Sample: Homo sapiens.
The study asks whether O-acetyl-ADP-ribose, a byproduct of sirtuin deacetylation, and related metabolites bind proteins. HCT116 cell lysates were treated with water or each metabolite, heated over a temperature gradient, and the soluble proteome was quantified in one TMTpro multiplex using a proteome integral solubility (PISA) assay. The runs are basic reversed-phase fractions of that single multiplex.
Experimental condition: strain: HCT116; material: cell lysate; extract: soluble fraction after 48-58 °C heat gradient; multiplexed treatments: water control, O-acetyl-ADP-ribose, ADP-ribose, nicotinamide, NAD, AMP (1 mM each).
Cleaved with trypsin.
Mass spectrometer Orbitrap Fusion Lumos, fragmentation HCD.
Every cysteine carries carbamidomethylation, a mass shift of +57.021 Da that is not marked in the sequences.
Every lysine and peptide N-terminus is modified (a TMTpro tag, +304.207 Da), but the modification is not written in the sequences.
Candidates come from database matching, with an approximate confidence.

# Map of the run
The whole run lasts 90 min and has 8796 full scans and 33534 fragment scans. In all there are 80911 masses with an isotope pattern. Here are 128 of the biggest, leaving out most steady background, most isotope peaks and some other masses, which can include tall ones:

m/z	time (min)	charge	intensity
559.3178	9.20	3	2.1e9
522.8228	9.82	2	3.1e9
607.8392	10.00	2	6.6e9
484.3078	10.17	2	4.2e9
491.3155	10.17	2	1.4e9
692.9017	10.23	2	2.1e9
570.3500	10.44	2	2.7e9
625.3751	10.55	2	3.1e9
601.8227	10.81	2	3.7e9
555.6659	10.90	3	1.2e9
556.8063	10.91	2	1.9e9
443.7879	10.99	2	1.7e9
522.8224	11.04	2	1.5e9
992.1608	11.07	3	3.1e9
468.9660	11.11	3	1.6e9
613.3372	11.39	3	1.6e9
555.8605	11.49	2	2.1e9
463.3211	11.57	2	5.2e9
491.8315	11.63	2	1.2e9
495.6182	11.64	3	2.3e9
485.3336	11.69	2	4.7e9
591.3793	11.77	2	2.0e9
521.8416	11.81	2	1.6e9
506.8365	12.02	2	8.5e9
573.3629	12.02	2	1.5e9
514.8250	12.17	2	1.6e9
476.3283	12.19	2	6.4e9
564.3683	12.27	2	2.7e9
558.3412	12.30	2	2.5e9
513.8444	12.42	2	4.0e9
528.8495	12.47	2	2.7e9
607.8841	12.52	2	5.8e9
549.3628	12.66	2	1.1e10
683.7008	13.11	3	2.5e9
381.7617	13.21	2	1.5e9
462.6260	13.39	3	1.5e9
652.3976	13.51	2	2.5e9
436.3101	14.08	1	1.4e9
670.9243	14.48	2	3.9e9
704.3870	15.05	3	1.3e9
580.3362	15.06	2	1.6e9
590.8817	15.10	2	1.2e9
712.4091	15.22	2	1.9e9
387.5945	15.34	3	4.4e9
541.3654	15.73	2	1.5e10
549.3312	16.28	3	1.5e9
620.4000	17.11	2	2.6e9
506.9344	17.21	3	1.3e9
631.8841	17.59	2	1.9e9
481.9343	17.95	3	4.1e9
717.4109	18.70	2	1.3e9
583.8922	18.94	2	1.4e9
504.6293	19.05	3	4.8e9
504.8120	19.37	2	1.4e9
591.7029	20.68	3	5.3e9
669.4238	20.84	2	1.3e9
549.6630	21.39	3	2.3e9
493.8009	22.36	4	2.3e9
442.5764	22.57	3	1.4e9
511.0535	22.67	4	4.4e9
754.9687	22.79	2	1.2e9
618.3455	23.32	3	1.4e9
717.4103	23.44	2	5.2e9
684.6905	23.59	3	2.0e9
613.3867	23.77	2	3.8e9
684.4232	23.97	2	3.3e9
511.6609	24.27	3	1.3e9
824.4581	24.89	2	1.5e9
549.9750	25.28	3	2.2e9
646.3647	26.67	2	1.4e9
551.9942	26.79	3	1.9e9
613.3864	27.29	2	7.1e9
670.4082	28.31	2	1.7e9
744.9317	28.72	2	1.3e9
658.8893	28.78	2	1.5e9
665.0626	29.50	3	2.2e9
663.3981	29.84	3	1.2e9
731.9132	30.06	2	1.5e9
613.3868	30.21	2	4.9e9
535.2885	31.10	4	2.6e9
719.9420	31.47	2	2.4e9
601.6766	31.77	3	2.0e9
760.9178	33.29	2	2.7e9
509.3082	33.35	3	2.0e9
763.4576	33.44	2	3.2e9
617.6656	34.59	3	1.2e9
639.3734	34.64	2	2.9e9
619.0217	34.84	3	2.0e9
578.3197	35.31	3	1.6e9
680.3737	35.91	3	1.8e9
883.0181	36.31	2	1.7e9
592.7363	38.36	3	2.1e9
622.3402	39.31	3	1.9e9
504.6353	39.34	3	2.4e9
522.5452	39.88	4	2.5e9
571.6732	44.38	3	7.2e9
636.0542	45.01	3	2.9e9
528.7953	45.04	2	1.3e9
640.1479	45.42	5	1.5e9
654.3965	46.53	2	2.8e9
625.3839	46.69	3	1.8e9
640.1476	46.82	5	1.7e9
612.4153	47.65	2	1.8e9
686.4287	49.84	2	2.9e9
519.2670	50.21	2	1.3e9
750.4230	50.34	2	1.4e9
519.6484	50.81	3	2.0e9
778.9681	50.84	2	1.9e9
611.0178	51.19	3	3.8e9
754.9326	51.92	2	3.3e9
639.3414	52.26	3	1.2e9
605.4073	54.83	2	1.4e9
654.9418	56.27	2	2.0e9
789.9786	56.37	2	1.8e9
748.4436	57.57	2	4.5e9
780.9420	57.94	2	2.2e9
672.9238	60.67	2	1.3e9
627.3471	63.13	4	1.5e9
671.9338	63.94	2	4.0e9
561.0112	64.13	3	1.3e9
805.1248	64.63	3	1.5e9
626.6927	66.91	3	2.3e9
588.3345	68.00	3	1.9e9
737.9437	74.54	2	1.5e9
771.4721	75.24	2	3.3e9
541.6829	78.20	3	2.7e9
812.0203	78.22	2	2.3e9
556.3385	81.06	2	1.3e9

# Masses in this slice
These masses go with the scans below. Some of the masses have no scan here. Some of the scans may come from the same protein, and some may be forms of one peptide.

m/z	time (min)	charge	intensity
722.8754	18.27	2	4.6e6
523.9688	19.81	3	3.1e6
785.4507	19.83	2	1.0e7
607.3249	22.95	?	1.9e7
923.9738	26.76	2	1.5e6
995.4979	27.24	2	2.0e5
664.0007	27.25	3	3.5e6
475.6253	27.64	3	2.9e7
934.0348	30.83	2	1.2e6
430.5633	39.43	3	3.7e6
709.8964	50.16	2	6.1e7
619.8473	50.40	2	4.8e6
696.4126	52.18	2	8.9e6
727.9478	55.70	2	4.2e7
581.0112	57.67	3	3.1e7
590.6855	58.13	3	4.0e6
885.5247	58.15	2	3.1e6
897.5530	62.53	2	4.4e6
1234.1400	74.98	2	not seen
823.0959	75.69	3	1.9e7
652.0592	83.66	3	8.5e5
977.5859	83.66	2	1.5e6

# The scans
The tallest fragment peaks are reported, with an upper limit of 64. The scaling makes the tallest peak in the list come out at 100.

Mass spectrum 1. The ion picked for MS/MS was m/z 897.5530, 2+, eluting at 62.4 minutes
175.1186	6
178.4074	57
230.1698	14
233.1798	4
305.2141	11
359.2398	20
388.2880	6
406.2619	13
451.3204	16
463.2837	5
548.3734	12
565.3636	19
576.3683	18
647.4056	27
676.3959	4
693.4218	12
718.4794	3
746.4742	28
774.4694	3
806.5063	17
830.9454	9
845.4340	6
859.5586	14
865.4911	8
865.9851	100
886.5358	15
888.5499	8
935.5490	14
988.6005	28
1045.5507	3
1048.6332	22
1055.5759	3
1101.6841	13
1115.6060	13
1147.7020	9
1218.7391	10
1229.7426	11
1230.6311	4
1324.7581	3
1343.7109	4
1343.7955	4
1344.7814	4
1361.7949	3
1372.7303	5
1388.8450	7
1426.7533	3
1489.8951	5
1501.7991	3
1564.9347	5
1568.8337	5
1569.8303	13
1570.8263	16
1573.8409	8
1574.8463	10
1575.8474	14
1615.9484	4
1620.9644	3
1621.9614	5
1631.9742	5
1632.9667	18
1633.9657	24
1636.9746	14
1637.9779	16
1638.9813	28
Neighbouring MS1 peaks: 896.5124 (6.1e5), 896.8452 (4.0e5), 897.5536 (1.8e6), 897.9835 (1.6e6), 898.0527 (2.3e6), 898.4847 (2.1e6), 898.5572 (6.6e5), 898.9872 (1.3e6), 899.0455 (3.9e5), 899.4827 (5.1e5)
Suggested sequence: TGLAVLELQNK
ID confidence: 0.99
Source protein: Protein strawberry notch homolog 1 (SBNO1, A3KN83)
Ions assigned: tag ion at 305.21; b1 at 406.26; y1 at 451.32; b2 at 463.28; a3 at 548.37; y2 at 565.36; b3 at 576.37; b4 at 647.41; y3-NH3 at 676.40; y3 at 693.42; a5 at 718.48; b5 at 746.47; y4 at 806.51; b6 at 859.56; precursor-H2O^2+ at 888.55; y5 at 935.55; b7 at 988.60; y6 at 1048.63; b8 at 1101.68; y7 at 1147.70; y8 at 1218.74; b9 at 1229.74; b10 at 1343.80; y10 at 1388.85

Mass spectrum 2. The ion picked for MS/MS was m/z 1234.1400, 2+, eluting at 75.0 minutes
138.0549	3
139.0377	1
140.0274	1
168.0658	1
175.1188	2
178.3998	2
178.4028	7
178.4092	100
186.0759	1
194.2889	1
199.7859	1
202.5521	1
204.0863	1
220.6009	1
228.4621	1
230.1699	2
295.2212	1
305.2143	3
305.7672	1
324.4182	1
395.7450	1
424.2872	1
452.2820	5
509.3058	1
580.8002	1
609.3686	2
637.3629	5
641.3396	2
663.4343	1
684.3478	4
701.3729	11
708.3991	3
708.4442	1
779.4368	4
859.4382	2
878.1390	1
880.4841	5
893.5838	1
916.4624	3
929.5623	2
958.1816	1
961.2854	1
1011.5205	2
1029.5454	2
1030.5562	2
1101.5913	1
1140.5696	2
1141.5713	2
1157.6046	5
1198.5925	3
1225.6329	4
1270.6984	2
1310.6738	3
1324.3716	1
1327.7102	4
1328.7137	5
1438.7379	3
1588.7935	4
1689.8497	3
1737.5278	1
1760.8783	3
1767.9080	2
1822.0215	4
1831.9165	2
Suggested sequence: FGQAATMEGIGAIGGTPPAFNR
ID confidence: 0.99
Source protein: Non-POU domain-containing octamer-binding protein (NONO, Q15233)
Ions assigned: y1 at 175.12; tag ion at 305.21; a1 at 424.29; b1 at 452.28; b2 at 509.31; a3 at 609.37; b3 at 637.36; y6-NH3 at 684.35; y6 at 701.37; b4 at 708.40; b5 at 779.44; y8 at 859.44; b6 at 880.48; y9 at 916.46; b7 at 1011.52; y10 at 1029.55; y10 isotope at 1030.56; b8 at 1140.57; b8 isotope at 1141.57; y12 at 1157.60; precursor-NH3^2+ at 1225.63; y13 at 1270.70; b10 at 1310.67; y14 at 1327.71; y14 isotope at 1328.71; b12 at 1438.74

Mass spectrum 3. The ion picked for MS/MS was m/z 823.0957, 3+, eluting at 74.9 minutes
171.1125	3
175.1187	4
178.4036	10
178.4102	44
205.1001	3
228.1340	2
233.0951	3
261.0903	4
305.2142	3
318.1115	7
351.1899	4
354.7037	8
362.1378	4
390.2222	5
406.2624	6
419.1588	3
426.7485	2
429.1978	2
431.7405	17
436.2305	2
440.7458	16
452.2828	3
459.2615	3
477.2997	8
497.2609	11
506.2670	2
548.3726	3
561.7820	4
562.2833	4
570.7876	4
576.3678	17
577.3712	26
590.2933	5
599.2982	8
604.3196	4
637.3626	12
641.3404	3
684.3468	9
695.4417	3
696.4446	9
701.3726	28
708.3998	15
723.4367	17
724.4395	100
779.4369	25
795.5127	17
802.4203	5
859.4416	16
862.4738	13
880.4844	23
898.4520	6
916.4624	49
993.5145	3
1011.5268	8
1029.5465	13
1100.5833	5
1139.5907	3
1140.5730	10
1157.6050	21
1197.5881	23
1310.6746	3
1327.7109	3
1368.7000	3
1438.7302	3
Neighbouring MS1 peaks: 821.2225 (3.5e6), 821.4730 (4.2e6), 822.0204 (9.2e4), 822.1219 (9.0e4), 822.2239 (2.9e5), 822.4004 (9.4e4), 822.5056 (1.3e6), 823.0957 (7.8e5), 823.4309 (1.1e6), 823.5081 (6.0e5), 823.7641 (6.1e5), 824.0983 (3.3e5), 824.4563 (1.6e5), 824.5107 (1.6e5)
Same neutral mass as scan 2, at another charge and at about the same time. The peaks in common include that scan's b12, y1, y6, y8, y9, y10, y12 and y14.
Suggested sequence: FGQAATMEGIGAIGGTPPAFNR
ID confidence: 0.99
Source protein: Non-POU domain-containing octamer-binding protein (NONO, Q15233)
Ions assigned: int. GI at 171.11; y1 at 175.12; int. TM-CO at 205.10; int. GIG at 228.13; int. TM at 233.10; int. ME at 261.09; tag ion at 305.21; int. MEG at 318.11; y6^2+ at 351.19; int. TME at 362.14; int. TMEG at 419.16; y3 at 436.23; b1 at 452.28; y10-H2O^2+ at 506.27; y12-NH3^2+ at 570.79; y5 at 604.32; b3 at 637.36; y6-NH3 at 684.35; y6 at 701.37; b4 at 708.40; b5 at 779.44; y7 at 802.42; y8 at 859.44; b6-H2O at 862.47; b6 at 880.48; y9-H2O at 898.45; y9 at 916.46; b7-H2O at 993.51; b7 at 1011.53; y10 at 1029.55; y11 at 1100.58; y12-H2O at 1139.59; b8 at 1140.57; y12 at 1157.61; b9 at 1197.59; b10 at 1310.67; y14 at 1327.71; b12 at 1438.73

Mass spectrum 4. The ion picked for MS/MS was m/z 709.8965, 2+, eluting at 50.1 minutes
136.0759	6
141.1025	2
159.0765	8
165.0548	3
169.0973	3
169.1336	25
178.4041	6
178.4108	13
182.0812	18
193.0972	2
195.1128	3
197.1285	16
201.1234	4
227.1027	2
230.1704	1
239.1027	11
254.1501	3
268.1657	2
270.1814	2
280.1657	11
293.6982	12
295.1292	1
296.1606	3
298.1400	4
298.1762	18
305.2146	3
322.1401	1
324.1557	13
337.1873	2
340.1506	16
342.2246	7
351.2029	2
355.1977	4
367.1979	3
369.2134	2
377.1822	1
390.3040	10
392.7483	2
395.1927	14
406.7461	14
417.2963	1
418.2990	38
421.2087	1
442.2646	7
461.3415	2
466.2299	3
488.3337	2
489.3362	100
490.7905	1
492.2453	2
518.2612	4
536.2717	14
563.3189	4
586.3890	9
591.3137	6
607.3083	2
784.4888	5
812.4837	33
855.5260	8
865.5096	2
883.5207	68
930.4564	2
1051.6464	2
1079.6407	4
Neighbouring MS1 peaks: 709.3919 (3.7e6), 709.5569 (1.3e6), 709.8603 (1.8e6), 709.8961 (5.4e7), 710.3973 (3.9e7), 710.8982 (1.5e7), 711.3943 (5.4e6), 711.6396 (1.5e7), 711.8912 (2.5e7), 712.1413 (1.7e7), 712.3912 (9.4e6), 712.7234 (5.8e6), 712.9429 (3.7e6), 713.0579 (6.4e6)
Suggested sequence: IAPPEAPVTGY
ID confidence: 0.99
Source protein: Poly [ADP-ribose] polymerase 1 (PARP1, P09874)
Ions assigned: Imm-Y at 136.08; int. AP-CO at 141.10; int. TG at 159.08; int. AP at 169.10; int. PV-CO at 169.13; y1 at 182.08; int. PP at 195.11; int. PV at 197.13; int. VT at 201.12; int. PE at 227.10; y2 at 239.10; int. APV at 268.17; int. PVT-H2O at 280.17; int. PEA at 298.14; int. PVT at 298.18; tag ion at 305.21; y3-H2O at 322.14; int. PPE at 324.16; y3 at 340.15; int. PVTG at 355.20; int. APVT at 369.21; a1 at 390.30; int. APPE at 395.19; b1 at 418.30; y4-H2O at 421.21; a2 at 461.34; b2 at 489.34; int. PPEAP at 492.25; y5-H2O at 518.26; y5 at 536.27; b3 at 586.39; int. PPEAPV at 591.31; y6 at 607.31; a5 at 784.49; b5 at 812.48; a6 at 855.53; b6-H2O at 865.51; b6 at 883.52; y9 at 930.46; a8 at 1051.65; b8 at 1079.64

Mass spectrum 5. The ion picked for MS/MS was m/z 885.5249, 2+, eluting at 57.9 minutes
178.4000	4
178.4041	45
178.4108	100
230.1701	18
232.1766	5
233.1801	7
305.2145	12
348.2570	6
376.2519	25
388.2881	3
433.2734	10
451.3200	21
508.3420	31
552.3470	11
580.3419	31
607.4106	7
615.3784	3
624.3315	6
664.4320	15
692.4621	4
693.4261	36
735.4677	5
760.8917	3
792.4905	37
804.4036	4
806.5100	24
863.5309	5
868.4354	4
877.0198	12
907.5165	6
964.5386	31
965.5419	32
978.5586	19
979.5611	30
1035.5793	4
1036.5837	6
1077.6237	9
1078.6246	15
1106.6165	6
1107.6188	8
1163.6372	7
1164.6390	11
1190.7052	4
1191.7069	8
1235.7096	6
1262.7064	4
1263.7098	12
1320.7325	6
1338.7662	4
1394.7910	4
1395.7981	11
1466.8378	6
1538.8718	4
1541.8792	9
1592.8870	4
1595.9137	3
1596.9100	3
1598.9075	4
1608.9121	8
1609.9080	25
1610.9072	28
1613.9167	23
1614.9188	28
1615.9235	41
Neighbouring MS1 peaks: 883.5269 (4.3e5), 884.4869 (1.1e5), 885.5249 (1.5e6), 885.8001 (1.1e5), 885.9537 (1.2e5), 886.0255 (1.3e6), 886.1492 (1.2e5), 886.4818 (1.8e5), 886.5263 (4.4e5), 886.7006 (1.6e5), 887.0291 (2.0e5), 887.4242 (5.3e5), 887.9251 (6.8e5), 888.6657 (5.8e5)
Suggested sequence: AGFLIGDGAGVGK
ID confidence: 0.99
Source protein: Protein strawberry notch homolog 1 (SBNO1, A3KN83) (or a close relative)
Ions assigned: tag ion at 305.21; a1 at 348.26; b1 at 376.25; b2 at 433.27; y1 at 451.32; y2 at 508.34; a3 at 552.35; b3 at 580.34; y3 at 607.41; y4 at 664.43; b4 at 693.43; y5 at 735.47; y6 at 792.49; b5 at 806.51; b6 at 863.53; y7 at 907.52; y8 at 964.54; y8 isotope at 965.54; b7 at 978.56; b8 at 1035.58; y9 at 1077.62; a9 at 1078.62; b9 at 1106.62; b9 isotope at 1107.62; b10 at 1163.64; y10 at 1190.71; b11 at 1262.71; y12 at 1394.79

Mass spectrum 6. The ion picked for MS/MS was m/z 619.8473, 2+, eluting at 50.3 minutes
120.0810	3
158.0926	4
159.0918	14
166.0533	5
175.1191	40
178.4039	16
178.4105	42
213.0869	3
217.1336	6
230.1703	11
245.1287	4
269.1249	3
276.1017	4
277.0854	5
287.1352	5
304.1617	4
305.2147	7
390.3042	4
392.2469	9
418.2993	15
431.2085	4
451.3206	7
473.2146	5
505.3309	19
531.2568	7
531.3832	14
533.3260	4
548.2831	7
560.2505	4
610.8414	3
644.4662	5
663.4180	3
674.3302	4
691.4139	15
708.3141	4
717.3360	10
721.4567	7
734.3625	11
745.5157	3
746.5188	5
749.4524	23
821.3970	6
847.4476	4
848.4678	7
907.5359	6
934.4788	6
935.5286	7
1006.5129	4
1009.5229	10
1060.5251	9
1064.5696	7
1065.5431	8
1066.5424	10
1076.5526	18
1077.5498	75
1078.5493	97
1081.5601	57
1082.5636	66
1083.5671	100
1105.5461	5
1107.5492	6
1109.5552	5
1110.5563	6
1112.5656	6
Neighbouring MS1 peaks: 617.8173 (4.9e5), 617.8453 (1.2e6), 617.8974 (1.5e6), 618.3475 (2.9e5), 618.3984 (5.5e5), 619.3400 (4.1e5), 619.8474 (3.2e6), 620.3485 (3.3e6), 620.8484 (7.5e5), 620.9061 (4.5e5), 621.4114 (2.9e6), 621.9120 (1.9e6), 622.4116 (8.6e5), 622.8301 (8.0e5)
Suggested sequence: LLCPFER
ID confidence: 0.95
Source protein: F-box only protein 30 (FBXO30, Q8TB52)
Ions assigned: Imm-F at 120.08; y1-NH3 at 158.09; y1 at 175.12; y2-NH3 at 287.14; y2 at 304.16; tag ion at 305.21; a1 at 390.30; b1 at 418.30; y4-NH3 at 531.26; b2 at 531.38; y4 at 548.28; precursor-H2O^2+ at 610.84; a3 at 663.42; b3 at 691.41; y5 at 708.31; y6 at 821.40; a5 at 907.54; b5 at 935.53; b6 at 1064.57

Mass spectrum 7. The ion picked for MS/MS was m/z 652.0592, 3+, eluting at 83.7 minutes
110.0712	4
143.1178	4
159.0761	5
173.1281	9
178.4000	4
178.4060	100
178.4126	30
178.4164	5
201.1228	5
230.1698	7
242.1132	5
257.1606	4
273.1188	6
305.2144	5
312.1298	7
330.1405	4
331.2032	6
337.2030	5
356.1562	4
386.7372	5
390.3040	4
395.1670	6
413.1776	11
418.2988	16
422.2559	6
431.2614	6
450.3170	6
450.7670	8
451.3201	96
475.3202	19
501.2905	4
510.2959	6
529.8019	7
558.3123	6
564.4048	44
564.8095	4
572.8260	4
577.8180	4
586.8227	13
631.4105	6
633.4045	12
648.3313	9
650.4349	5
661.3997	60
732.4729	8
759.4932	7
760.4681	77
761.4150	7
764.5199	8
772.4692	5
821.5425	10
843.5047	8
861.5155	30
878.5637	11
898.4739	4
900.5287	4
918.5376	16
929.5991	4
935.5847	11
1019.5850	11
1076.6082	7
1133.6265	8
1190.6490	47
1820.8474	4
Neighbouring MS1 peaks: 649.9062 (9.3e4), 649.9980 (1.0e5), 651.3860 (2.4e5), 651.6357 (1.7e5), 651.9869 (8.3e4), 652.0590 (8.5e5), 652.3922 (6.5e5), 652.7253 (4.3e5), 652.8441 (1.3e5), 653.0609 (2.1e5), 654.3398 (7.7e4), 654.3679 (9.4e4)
Suggested sequence: LGWVTGTGGGISLK
ID confidence: 0.99
Source protein: Methylthioribulose-1-phosphate dehydratase (APIP, Q96GX9)
Ions assigned: int. TG at 159.08; int. VT-CO at 173.13; int. VT at 201.12; int. GTGG at 273.12; tag ion at 305.21; a1 at 390.30; b1 at 418.30; y1 at 451.32; b2 at 475.32; y2 at 564.40; a3 at 633.40; b3 at 661.40; a4 at 732.47; b4 at 760.47; y4 at 764.52; y5 at 821.54; b5-H2O at 843.50; b5 at 861.52; y6 at 878.56; b6-H2O at 900.53; b6 at 918.54; y7 at 935.58; b7 at 1019.59; b8 at 1076.61; b9 at 1133.63; b10 at 1190.65

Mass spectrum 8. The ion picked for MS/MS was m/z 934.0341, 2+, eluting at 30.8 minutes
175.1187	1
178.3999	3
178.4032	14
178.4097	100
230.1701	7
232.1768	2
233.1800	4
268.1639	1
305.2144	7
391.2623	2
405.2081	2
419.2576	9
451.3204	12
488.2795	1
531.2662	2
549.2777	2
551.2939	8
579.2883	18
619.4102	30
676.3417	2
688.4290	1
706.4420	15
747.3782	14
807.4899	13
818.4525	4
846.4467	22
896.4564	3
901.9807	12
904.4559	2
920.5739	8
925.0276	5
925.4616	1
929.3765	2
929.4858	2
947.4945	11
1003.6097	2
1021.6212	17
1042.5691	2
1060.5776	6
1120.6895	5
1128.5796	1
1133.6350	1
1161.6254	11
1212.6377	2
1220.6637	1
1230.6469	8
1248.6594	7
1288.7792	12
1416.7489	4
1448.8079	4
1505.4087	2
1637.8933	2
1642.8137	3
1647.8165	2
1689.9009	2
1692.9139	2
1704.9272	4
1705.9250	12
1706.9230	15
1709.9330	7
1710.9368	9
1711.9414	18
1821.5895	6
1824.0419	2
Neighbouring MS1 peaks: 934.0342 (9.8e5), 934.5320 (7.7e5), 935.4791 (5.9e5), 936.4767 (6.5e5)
Suggested sequence: NCPAVTLTSPAK
ID confidence: 0.99
Source protein: Transcription factor 20 (TCF20, Q9UGU0)
Ions assigned: int. PAV at 268.16; tag ion at 305.21; a1 at 391.26; b1 at 419.26; y1 at 451.32; a2 at 551.29; b2 at 579.29; y3 at 619.41; b3 at 676.34; y4-H2O at 688.43; y4 at 706.44; b4 at 747.38; y5 at 807.49; a5 at 818.45; b5 at 846.45; y6 at 920.57; precursor-H2O^2+ at 925.03; b6-H2O at 929.49; b6 at 947.49; y7-H2O at 1003.61; y7 at 1021.62; b7-H2O at 1042.57; b7 at 1060.58; y8 at 1120.69; a8 at 1133.64; b8 at 1161.63; a9 at 1220.66; b9-H2O at 1230.65; b9 at 1248.66; y10 at 1288.78; b11 at 1416.75; y11 at 1448.81

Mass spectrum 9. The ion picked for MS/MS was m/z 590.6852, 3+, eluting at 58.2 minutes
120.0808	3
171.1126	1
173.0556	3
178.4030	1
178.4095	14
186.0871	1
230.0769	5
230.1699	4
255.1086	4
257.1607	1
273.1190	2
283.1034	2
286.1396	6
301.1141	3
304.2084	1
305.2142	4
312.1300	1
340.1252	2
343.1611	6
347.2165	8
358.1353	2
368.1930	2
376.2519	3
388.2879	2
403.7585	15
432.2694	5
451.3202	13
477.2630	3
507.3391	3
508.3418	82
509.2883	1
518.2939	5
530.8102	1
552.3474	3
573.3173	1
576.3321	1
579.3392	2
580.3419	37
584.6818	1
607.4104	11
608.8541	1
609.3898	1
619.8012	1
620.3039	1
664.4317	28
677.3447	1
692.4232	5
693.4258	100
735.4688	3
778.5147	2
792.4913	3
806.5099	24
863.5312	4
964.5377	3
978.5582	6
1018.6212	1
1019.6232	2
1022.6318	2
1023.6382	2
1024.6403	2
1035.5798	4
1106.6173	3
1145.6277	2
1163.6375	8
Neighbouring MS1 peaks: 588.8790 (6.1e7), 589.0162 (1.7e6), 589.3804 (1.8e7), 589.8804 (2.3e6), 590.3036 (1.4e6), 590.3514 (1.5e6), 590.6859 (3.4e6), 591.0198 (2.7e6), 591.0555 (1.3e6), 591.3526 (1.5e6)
Same neutral mass as scan 5, at another charge and at about the same time. The peaks in common include that scan's b10, y1, y2, y3, y4, y5, y6 and y8.
Suggested sequence: AGFLIGDGAGVGK
ID confidence: 0.99
Source protein: Protein strawberry notch homolog 1 (SBNO1, A3KN83) (or a close relative)
Ions assigned: Imm-F at 120.08; int. IG at 171.11; int. GD at 173.06; int. GAG at 186.09; int. GDG at 230.08; int. IGD at 286.14; int. GDGA at 301.11; y3^2+ at 304.21; tag ion at 305.21; int. IGDG at 343.16; b1 at 376.25; y1 at 451.32; y2 at 508.34; a3 at 552.35; b3 at 580.34; precursor-H2O^3+ at 584.68; y3 at 607.41; y4 at 664.43; b4 at 693.43; y5 at 735.47; a5 at 778.51; y6 at 792.49; b5 at 806.51; b6 at 863.53; y8 at 964.54; b7 at 978.56; b8 at 1035.58; b9 at 1106.62; b10-H2O at 1145.63; b10 at 1163.64

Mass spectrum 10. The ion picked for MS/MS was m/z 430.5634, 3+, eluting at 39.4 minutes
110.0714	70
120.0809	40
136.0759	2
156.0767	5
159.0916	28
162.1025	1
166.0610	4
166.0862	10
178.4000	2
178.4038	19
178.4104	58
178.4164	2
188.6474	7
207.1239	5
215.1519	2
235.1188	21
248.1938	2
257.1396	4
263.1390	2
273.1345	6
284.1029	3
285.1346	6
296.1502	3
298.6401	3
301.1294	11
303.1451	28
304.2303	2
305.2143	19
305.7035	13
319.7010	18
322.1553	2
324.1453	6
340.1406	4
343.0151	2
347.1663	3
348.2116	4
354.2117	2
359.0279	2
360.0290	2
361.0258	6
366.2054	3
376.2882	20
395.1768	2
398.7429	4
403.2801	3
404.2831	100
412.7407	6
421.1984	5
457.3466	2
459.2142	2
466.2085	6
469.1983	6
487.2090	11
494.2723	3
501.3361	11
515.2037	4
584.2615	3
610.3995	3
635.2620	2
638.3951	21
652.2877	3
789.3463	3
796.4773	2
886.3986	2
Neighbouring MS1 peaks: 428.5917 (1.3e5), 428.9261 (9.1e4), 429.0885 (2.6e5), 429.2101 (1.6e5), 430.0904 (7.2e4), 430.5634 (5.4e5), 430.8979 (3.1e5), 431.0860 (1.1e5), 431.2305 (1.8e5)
Suggested sequence: VPHWYHF
ID confidence: 0.99
Source protein: Poly [ADP-ribose] polymerase 1 (PARP1, P09874)
Ions assigned: Imm-H at 110.07; Imm-F at 120.08; Imm-Y at 136.08; Imm-W at 159.09; y1 at 166.09; int. PH-CO at 207.12; int. PH at 235.12; int. YH-CO at 273.13; y2-H2O at 285.13; int. HW-CO at 296.15; int. YH at 301.13; y2 at 303.15; tag ion at 305.21; b3^2+ at 319.70; int. HW at 324.15; a1 at 376.29; y5^2+ at 395.18; b1 at 404.28; b4^2+ at 412.74; int. PHW at 421.20; y3 at 466.21; int. HWY at 487.21; b5^2+ at 494.27; b2 at 501.34; int. PHWY at 584.26; a3 at 610.40; b3 at 638.40; y4 at 652.29; y5 at 789.35; y6 at 886.40

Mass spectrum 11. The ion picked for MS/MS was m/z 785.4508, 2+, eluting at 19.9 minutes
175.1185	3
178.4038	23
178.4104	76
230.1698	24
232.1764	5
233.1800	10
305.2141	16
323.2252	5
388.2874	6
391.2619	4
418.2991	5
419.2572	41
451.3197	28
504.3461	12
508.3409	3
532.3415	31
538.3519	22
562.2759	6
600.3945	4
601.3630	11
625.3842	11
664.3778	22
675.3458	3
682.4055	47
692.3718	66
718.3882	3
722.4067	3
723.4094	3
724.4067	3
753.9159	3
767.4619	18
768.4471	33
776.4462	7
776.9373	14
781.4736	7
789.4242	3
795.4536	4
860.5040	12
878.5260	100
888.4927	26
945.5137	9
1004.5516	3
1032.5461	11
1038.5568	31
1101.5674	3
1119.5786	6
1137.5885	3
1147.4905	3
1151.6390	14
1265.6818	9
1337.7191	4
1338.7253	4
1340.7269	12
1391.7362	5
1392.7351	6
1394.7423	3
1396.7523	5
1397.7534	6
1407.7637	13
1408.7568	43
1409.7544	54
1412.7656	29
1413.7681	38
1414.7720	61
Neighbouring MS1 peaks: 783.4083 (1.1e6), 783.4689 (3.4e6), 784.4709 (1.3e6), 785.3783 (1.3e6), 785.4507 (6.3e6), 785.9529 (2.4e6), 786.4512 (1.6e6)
Suggested sequence: NLCPVGSSK
ID confidence: 0.99
Source protein: Protein strawberry notch homolog 1 (SBNO1, A3KN83)
Ions assigned: tag ion at 305.21; a1 at 391.26; b1 at 419.26; y1 at 451.32; a2 at 504.35; b2 at 532.34; y2 at 538.35; y3 at 625.38; a3 at 664.38; b3-NH3 at 675.35; y4 at 682.41; b3 at 692.37; precursor-H2O^2+ at 776.45; precursor-NH3^2+ at 776.94; y5 at 781.47; b4 at 789.42; a5 at 860.50; y6 at 878.53; b5 at 888.49; b6 at 945.51; a7 at 1004.55; b7 at 1032.55; y7 at 1038.56; b8-H2O at 1101.57; b8 at 1119.58; y8 at 1151.64

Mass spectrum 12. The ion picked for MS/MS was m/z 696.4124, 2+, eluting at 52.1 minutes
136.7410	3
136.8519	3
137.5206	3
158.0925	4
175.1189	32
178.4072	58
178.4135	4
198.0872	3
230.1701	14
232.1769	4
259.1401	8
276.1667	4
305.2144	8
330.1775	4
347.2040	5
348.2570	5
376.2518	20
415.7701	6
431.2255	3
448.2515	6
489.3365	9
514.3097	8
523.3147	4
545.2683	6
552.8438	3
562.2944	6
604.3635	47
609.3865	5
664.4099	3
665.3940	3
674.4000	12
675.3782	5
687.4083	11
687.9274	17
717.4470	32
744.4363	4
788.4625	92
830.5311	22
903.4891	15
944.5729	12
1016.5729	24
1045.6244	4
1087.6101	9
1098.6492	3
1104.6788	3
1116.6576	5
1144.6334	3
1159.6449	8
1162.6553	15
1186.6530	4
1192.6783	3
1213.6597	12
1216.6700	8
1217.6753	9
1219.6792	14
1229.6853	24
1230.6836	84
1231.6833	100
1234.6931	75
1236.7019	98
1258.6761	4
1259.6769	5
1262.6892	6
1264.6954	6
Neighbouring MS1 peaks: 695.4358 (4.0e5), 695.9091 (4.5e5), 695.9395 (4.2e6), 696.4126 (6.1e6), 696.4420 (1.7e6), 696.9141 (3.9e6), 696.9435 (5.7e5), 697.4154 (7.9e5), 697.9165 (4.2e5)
Suggested sequence: ALDILNTATR
ID confidence: 0.99
Source protein: F-box only protein 30 (FBXO30, Q8TB52)
Ions assigned: y1-NH3 at 158.09; y1 at 175.12; y2-NH3 at 259.14; y2 at 276.17; tag ion at 305.21; y3-NH3 at 330.18; y3 at 347.20; a1 at 348.26; b1 at 376.25; y4-NH3 at 431.23; y4 at 448.25; b2 at 489.34; y5-NH3 at 545.27; y5 at 562.29; b3 at 604.36; y6 at 675.38; precursor-H2O^2+ at 687.41; b4 at 717.45; y7 at 788.46; b5 at 830.53; y8 at 903.49; b6 at 944.57; y9 at 1016.57; b7 at 1045.62; b8-H2O at 1098.65; b8 at 1116.66

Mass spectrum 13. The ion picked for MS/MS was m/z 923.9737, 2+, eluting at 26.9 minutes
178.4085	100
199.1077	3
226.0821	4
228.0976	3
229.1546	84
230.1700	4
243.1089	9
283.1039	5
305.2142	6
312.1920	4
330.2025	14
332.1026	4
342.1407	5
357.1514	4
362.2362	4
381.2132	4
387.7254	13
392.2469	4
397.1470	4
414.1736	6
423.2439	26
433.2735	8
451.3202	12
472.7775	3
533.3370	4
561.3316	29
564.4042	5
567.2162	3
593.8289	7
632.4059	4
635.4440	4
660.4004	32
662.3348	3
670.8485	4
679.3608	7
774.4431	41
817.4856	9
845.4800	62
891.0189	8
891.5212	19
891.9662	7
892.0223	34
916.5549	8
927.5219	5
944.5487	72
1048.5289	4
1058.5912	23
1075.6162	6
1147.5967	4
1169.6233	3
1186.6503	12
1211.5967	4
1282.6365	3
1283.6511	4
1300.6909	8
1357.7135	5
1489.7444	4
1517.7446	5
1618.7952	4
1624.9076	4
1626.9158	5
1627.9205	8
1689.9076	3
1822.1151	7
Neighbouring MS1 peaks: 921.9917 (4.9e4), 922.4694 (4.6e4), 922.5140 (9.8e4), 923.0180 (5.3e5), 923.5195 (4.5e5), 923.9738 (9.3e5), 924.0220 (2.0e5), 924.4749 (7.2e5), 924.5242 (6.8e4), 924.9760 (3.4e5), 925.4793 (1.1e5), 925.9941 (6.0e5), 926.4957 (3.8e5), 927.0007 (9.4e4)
Suggested sequence: GAQVNAVNQNGCTPL
ID confidence: 0.99
Source protein: 26S proteasome non-ATPase regulatory subunit 10 (PSMD10, O75832)
Ions assigned: int. TP at 199.11; y2 at 229.15; int. NQ at 243.11; tag ion at 305.21; y3-H2O at 312.19; y3 at 330.20; int. NGC at 332.10; int. NQN at 357.15; b1 at 362.24; int. NQNG at 414.17; b2 at 433.27; a3 at 533.34; b3 at 561.33; a4 at 632.41; b4 at 660.40; b5 at 774.44; a6 at 817.49; b6 at 845.48; a7 at 916.55; b7-NH3 at 927.52; b7 at 944.55; b8 at 1058.59; b9-NH3 at 1169.62; b9 at 1186.65; b10 at 1300.69; b11 at 1357.71; a12 at 1489.74; b12 at 1517.74; b13 at 1618.80

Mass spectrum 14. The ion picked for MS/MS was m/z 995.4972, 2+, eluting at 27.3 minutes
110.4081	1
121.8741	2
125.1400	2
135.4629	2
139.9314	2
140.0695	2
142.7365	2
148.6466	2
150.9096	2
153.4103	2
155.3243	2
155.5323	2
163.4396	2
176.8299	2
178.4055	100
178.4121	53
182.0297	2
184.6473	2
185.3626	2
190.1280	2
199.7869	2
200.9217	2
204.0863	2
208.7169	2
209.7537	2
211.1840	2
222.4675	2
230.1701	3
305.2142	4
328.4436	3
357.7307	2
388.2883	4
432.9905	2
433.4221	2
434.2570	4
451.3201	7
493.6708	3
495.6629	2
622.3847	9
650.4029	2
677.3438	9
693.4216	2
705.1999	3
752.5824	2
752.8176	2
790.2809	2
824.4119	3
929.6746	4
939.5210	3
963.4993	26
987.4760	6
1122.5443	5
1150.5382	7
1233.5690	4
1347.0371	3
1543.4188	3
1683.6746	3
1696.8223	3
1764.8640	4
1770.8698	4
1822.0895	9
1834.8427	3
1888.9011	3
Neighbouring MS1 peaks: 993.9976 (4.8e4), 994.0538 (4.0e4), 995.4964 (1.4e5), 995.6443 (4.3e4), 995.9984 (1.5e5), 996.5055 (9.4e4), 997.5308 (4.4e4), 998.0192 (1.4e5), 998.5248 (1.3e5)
Suggested sequence: EAGDFYYM[Oxidation]AGNK
ID confidence: 0.90
Source protein: Transcription factor 20 (TCF20, Q9UGU0)
Ions assigned: tag ion at 305.21; b1 at 434.26; y1 at 451.32; y3 at 622.38; b4 at 677.34; y4 at 693.42; b5 at 824.41; y6-CH4SO at 939.52; precursor-CH4SO^2+ at 963.50; b6 at 987.48; a7 at 1122.54; b7 at 1150.54; b8-CH4SO at 1233.57

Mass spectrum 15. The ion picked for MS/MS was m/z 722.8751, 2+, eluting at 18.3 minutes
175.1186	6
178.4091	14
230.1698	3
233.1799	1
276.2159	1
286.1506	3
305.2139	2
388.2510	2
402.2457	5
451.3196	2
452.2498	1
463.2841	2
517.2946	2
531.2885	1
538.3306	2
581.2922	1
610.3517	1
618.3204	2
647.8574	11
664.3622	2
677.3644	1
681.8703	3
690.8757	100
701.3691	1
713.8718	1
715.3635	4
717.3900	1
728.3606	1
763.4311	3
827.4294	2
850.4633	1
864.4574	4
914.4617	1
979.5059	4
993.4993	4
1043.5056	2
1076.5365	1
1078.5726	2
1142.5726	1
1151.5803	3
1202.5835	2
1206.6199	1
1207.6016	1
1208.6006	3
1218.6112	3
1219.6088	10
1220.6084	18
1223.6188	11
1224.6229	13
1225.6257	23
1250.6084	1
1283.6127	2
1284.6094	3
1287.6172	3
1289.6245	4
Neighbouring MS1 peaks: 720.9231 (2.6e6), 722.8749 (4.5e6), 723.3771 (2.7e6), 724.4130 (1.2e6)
Suggested sequence: M[Oxidation]EFVSEVQR
ID confidence: 0.90
Source protein: Small ribosomal subunit protein mS26 (MRPS26, Q9BYN8)
Ions assigned: y1 at 175.12; y2-NH3 at 286.15; tag ion at 305.21; y3 at 402.25; b1 at 452.25; b2-CH4SO at 517.29; y4 at 531.29; b2 at 581.29; y5 at 618.32; b3-CH4SO at 664.36; precursor-CH4SO^2+ at 690.88; precursor-H2O^2+ at 713.87; y6 at 717.39; b3 at 728.36; b4-CH4SO at 763.43; b4 at 827.43; b5-CH4SO at 850.46; y7 at 864.46; b5 at 914.46; b6-CH4SO at 979.51; y8 at 993.50; b6 at 1043.51; b7-CH4SO at 1078.57; b7 at 1142.57

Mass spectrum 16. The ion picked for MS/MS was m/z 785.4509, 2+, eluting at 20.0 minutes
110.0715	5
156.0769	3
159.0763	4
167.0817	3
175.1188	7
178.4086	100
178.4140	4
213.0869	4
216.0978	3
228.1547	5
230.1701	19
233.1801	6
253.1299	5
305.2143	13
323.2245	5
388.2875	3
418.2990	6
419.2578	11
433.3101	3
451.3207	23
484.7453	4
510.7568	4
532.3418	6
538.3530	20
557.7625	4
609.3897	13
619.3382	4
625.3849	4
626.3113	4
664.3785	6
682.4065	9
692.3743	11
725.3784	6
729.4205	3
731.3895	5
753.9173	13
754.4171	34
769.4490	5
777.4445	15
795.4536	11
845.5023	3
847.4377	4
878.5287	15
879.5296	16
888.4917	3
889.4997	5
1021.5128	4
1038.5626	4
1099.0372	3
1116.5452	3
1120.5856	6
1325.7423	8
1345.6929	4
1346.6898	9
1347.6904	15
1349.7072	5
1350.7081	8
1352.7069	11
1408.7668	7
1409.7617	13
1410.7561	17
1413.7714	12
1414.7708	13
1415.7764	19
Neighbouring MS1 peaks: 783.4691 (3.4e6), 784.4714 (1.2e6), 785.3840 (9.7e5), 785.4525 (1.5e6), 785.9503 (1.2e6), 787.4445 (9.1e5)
Same precursor as scan 11 and at about the same time. Shared peaks include scan 11's b3, b5, y1, y2, y3, y4, y6 and y7.
Suggested sequence: NLCPVGSSK
ID confidence: 0.99
Source protein: Protein strawberry notch homolog 1 (SBNO1, A3KN83)
Ions assigned: tag ion at 305.21; b1 at 419.26; y1-H2O at 433.31; y1 at 451.32; b2 at 532.34; y2 at 538.35; y3 at 625.38; a3 at 664.38; y4 at 682.41; b3 at 692.37; y6 at 878.53; y6 isotope at 879.53; b5 at 888.49; y7 at 1038.56

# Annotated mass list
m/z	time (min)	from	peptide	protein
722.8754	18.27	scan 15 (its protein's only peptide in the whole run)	M[Oxidation]EFVSEVQR	MRPS26 (rests on one peptide)
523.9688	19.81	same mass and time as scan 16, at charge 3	NLCPVGSSK	SBNO1
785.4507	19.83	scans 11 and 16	NLCPVGSSK	SBNO1
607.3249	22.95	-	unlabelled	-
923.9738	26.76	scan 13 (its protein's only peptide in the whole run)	GAQVNAVNQNGCTPL	PSMD10 (rests on one peptide)
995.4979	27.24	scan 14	EAGDFYYM[Oxidation]AGNK	TCF20
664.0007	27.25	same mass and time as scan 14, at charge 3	EAGDFYYM[Oxidation]AGNK	TCF20
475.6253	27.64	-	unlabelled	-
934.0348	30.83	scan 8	NCPAVTLTSPAK	TCF20
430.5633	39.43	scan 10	VPHWYHF	PARP1
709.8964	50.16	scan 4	IAPPEAPVTGY	PARP1
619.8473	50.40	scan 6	LLCPFER	FBXO30
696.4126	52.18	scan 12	ALDILNTATR	FBXO30
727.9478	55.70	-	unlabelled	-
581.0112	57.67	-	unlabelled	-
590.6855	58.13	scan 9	AGFLIGDGAGVGK	SBNO1 (or a close relative)
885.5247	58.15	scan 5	AGFLIGDGAGVGK	SBNO1 (or a close relative)
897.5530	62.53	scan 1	TGLAVLELQNK	SBNO1
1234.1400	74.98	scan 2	FGQAATMEGIGAIGGTPPAFNR	NONO
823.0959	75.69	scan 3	FGQAATMEGIGAIGGTPPAFNR	NONO
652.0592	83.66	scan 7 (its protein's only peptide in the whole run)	LGWVTGTGGGISLK	APIP (rests on one peptide)
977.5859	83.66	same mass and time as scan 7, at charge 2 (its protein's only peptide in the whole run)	LGWVTGTGGGISLK	APIP (rests on one peptide)

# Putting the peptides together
- Scans 1, 5, 9, 11 and 16: 3 peptides of Protein strawberry notch homolog 1 (SBNO1, A3KN83). These scans cover residues 315-327, 443-451 and 455-465 of its 1393 residues. 1 of the peptides could also come from a close relative.
- Scans 4 and 10: 2 peptides of Poly [ADP-ribose] polymerase 1 (PARP1, P09874). These scans cover residues 48-54 and 879-889 of its 1014 residues.
- Scans 6 and 12: 2 peptides of F-box only protein 30 (FBXO30, Q8TB52). These scans cover residues 51-57 and 196-205 of its 745 residues.
- Scans 8 and 14: 2 peptides of Transcription factor 20 (TCF20, Q9UGU0). These scans cover residues 85-96 and 1327-1338 of its 1960 residues.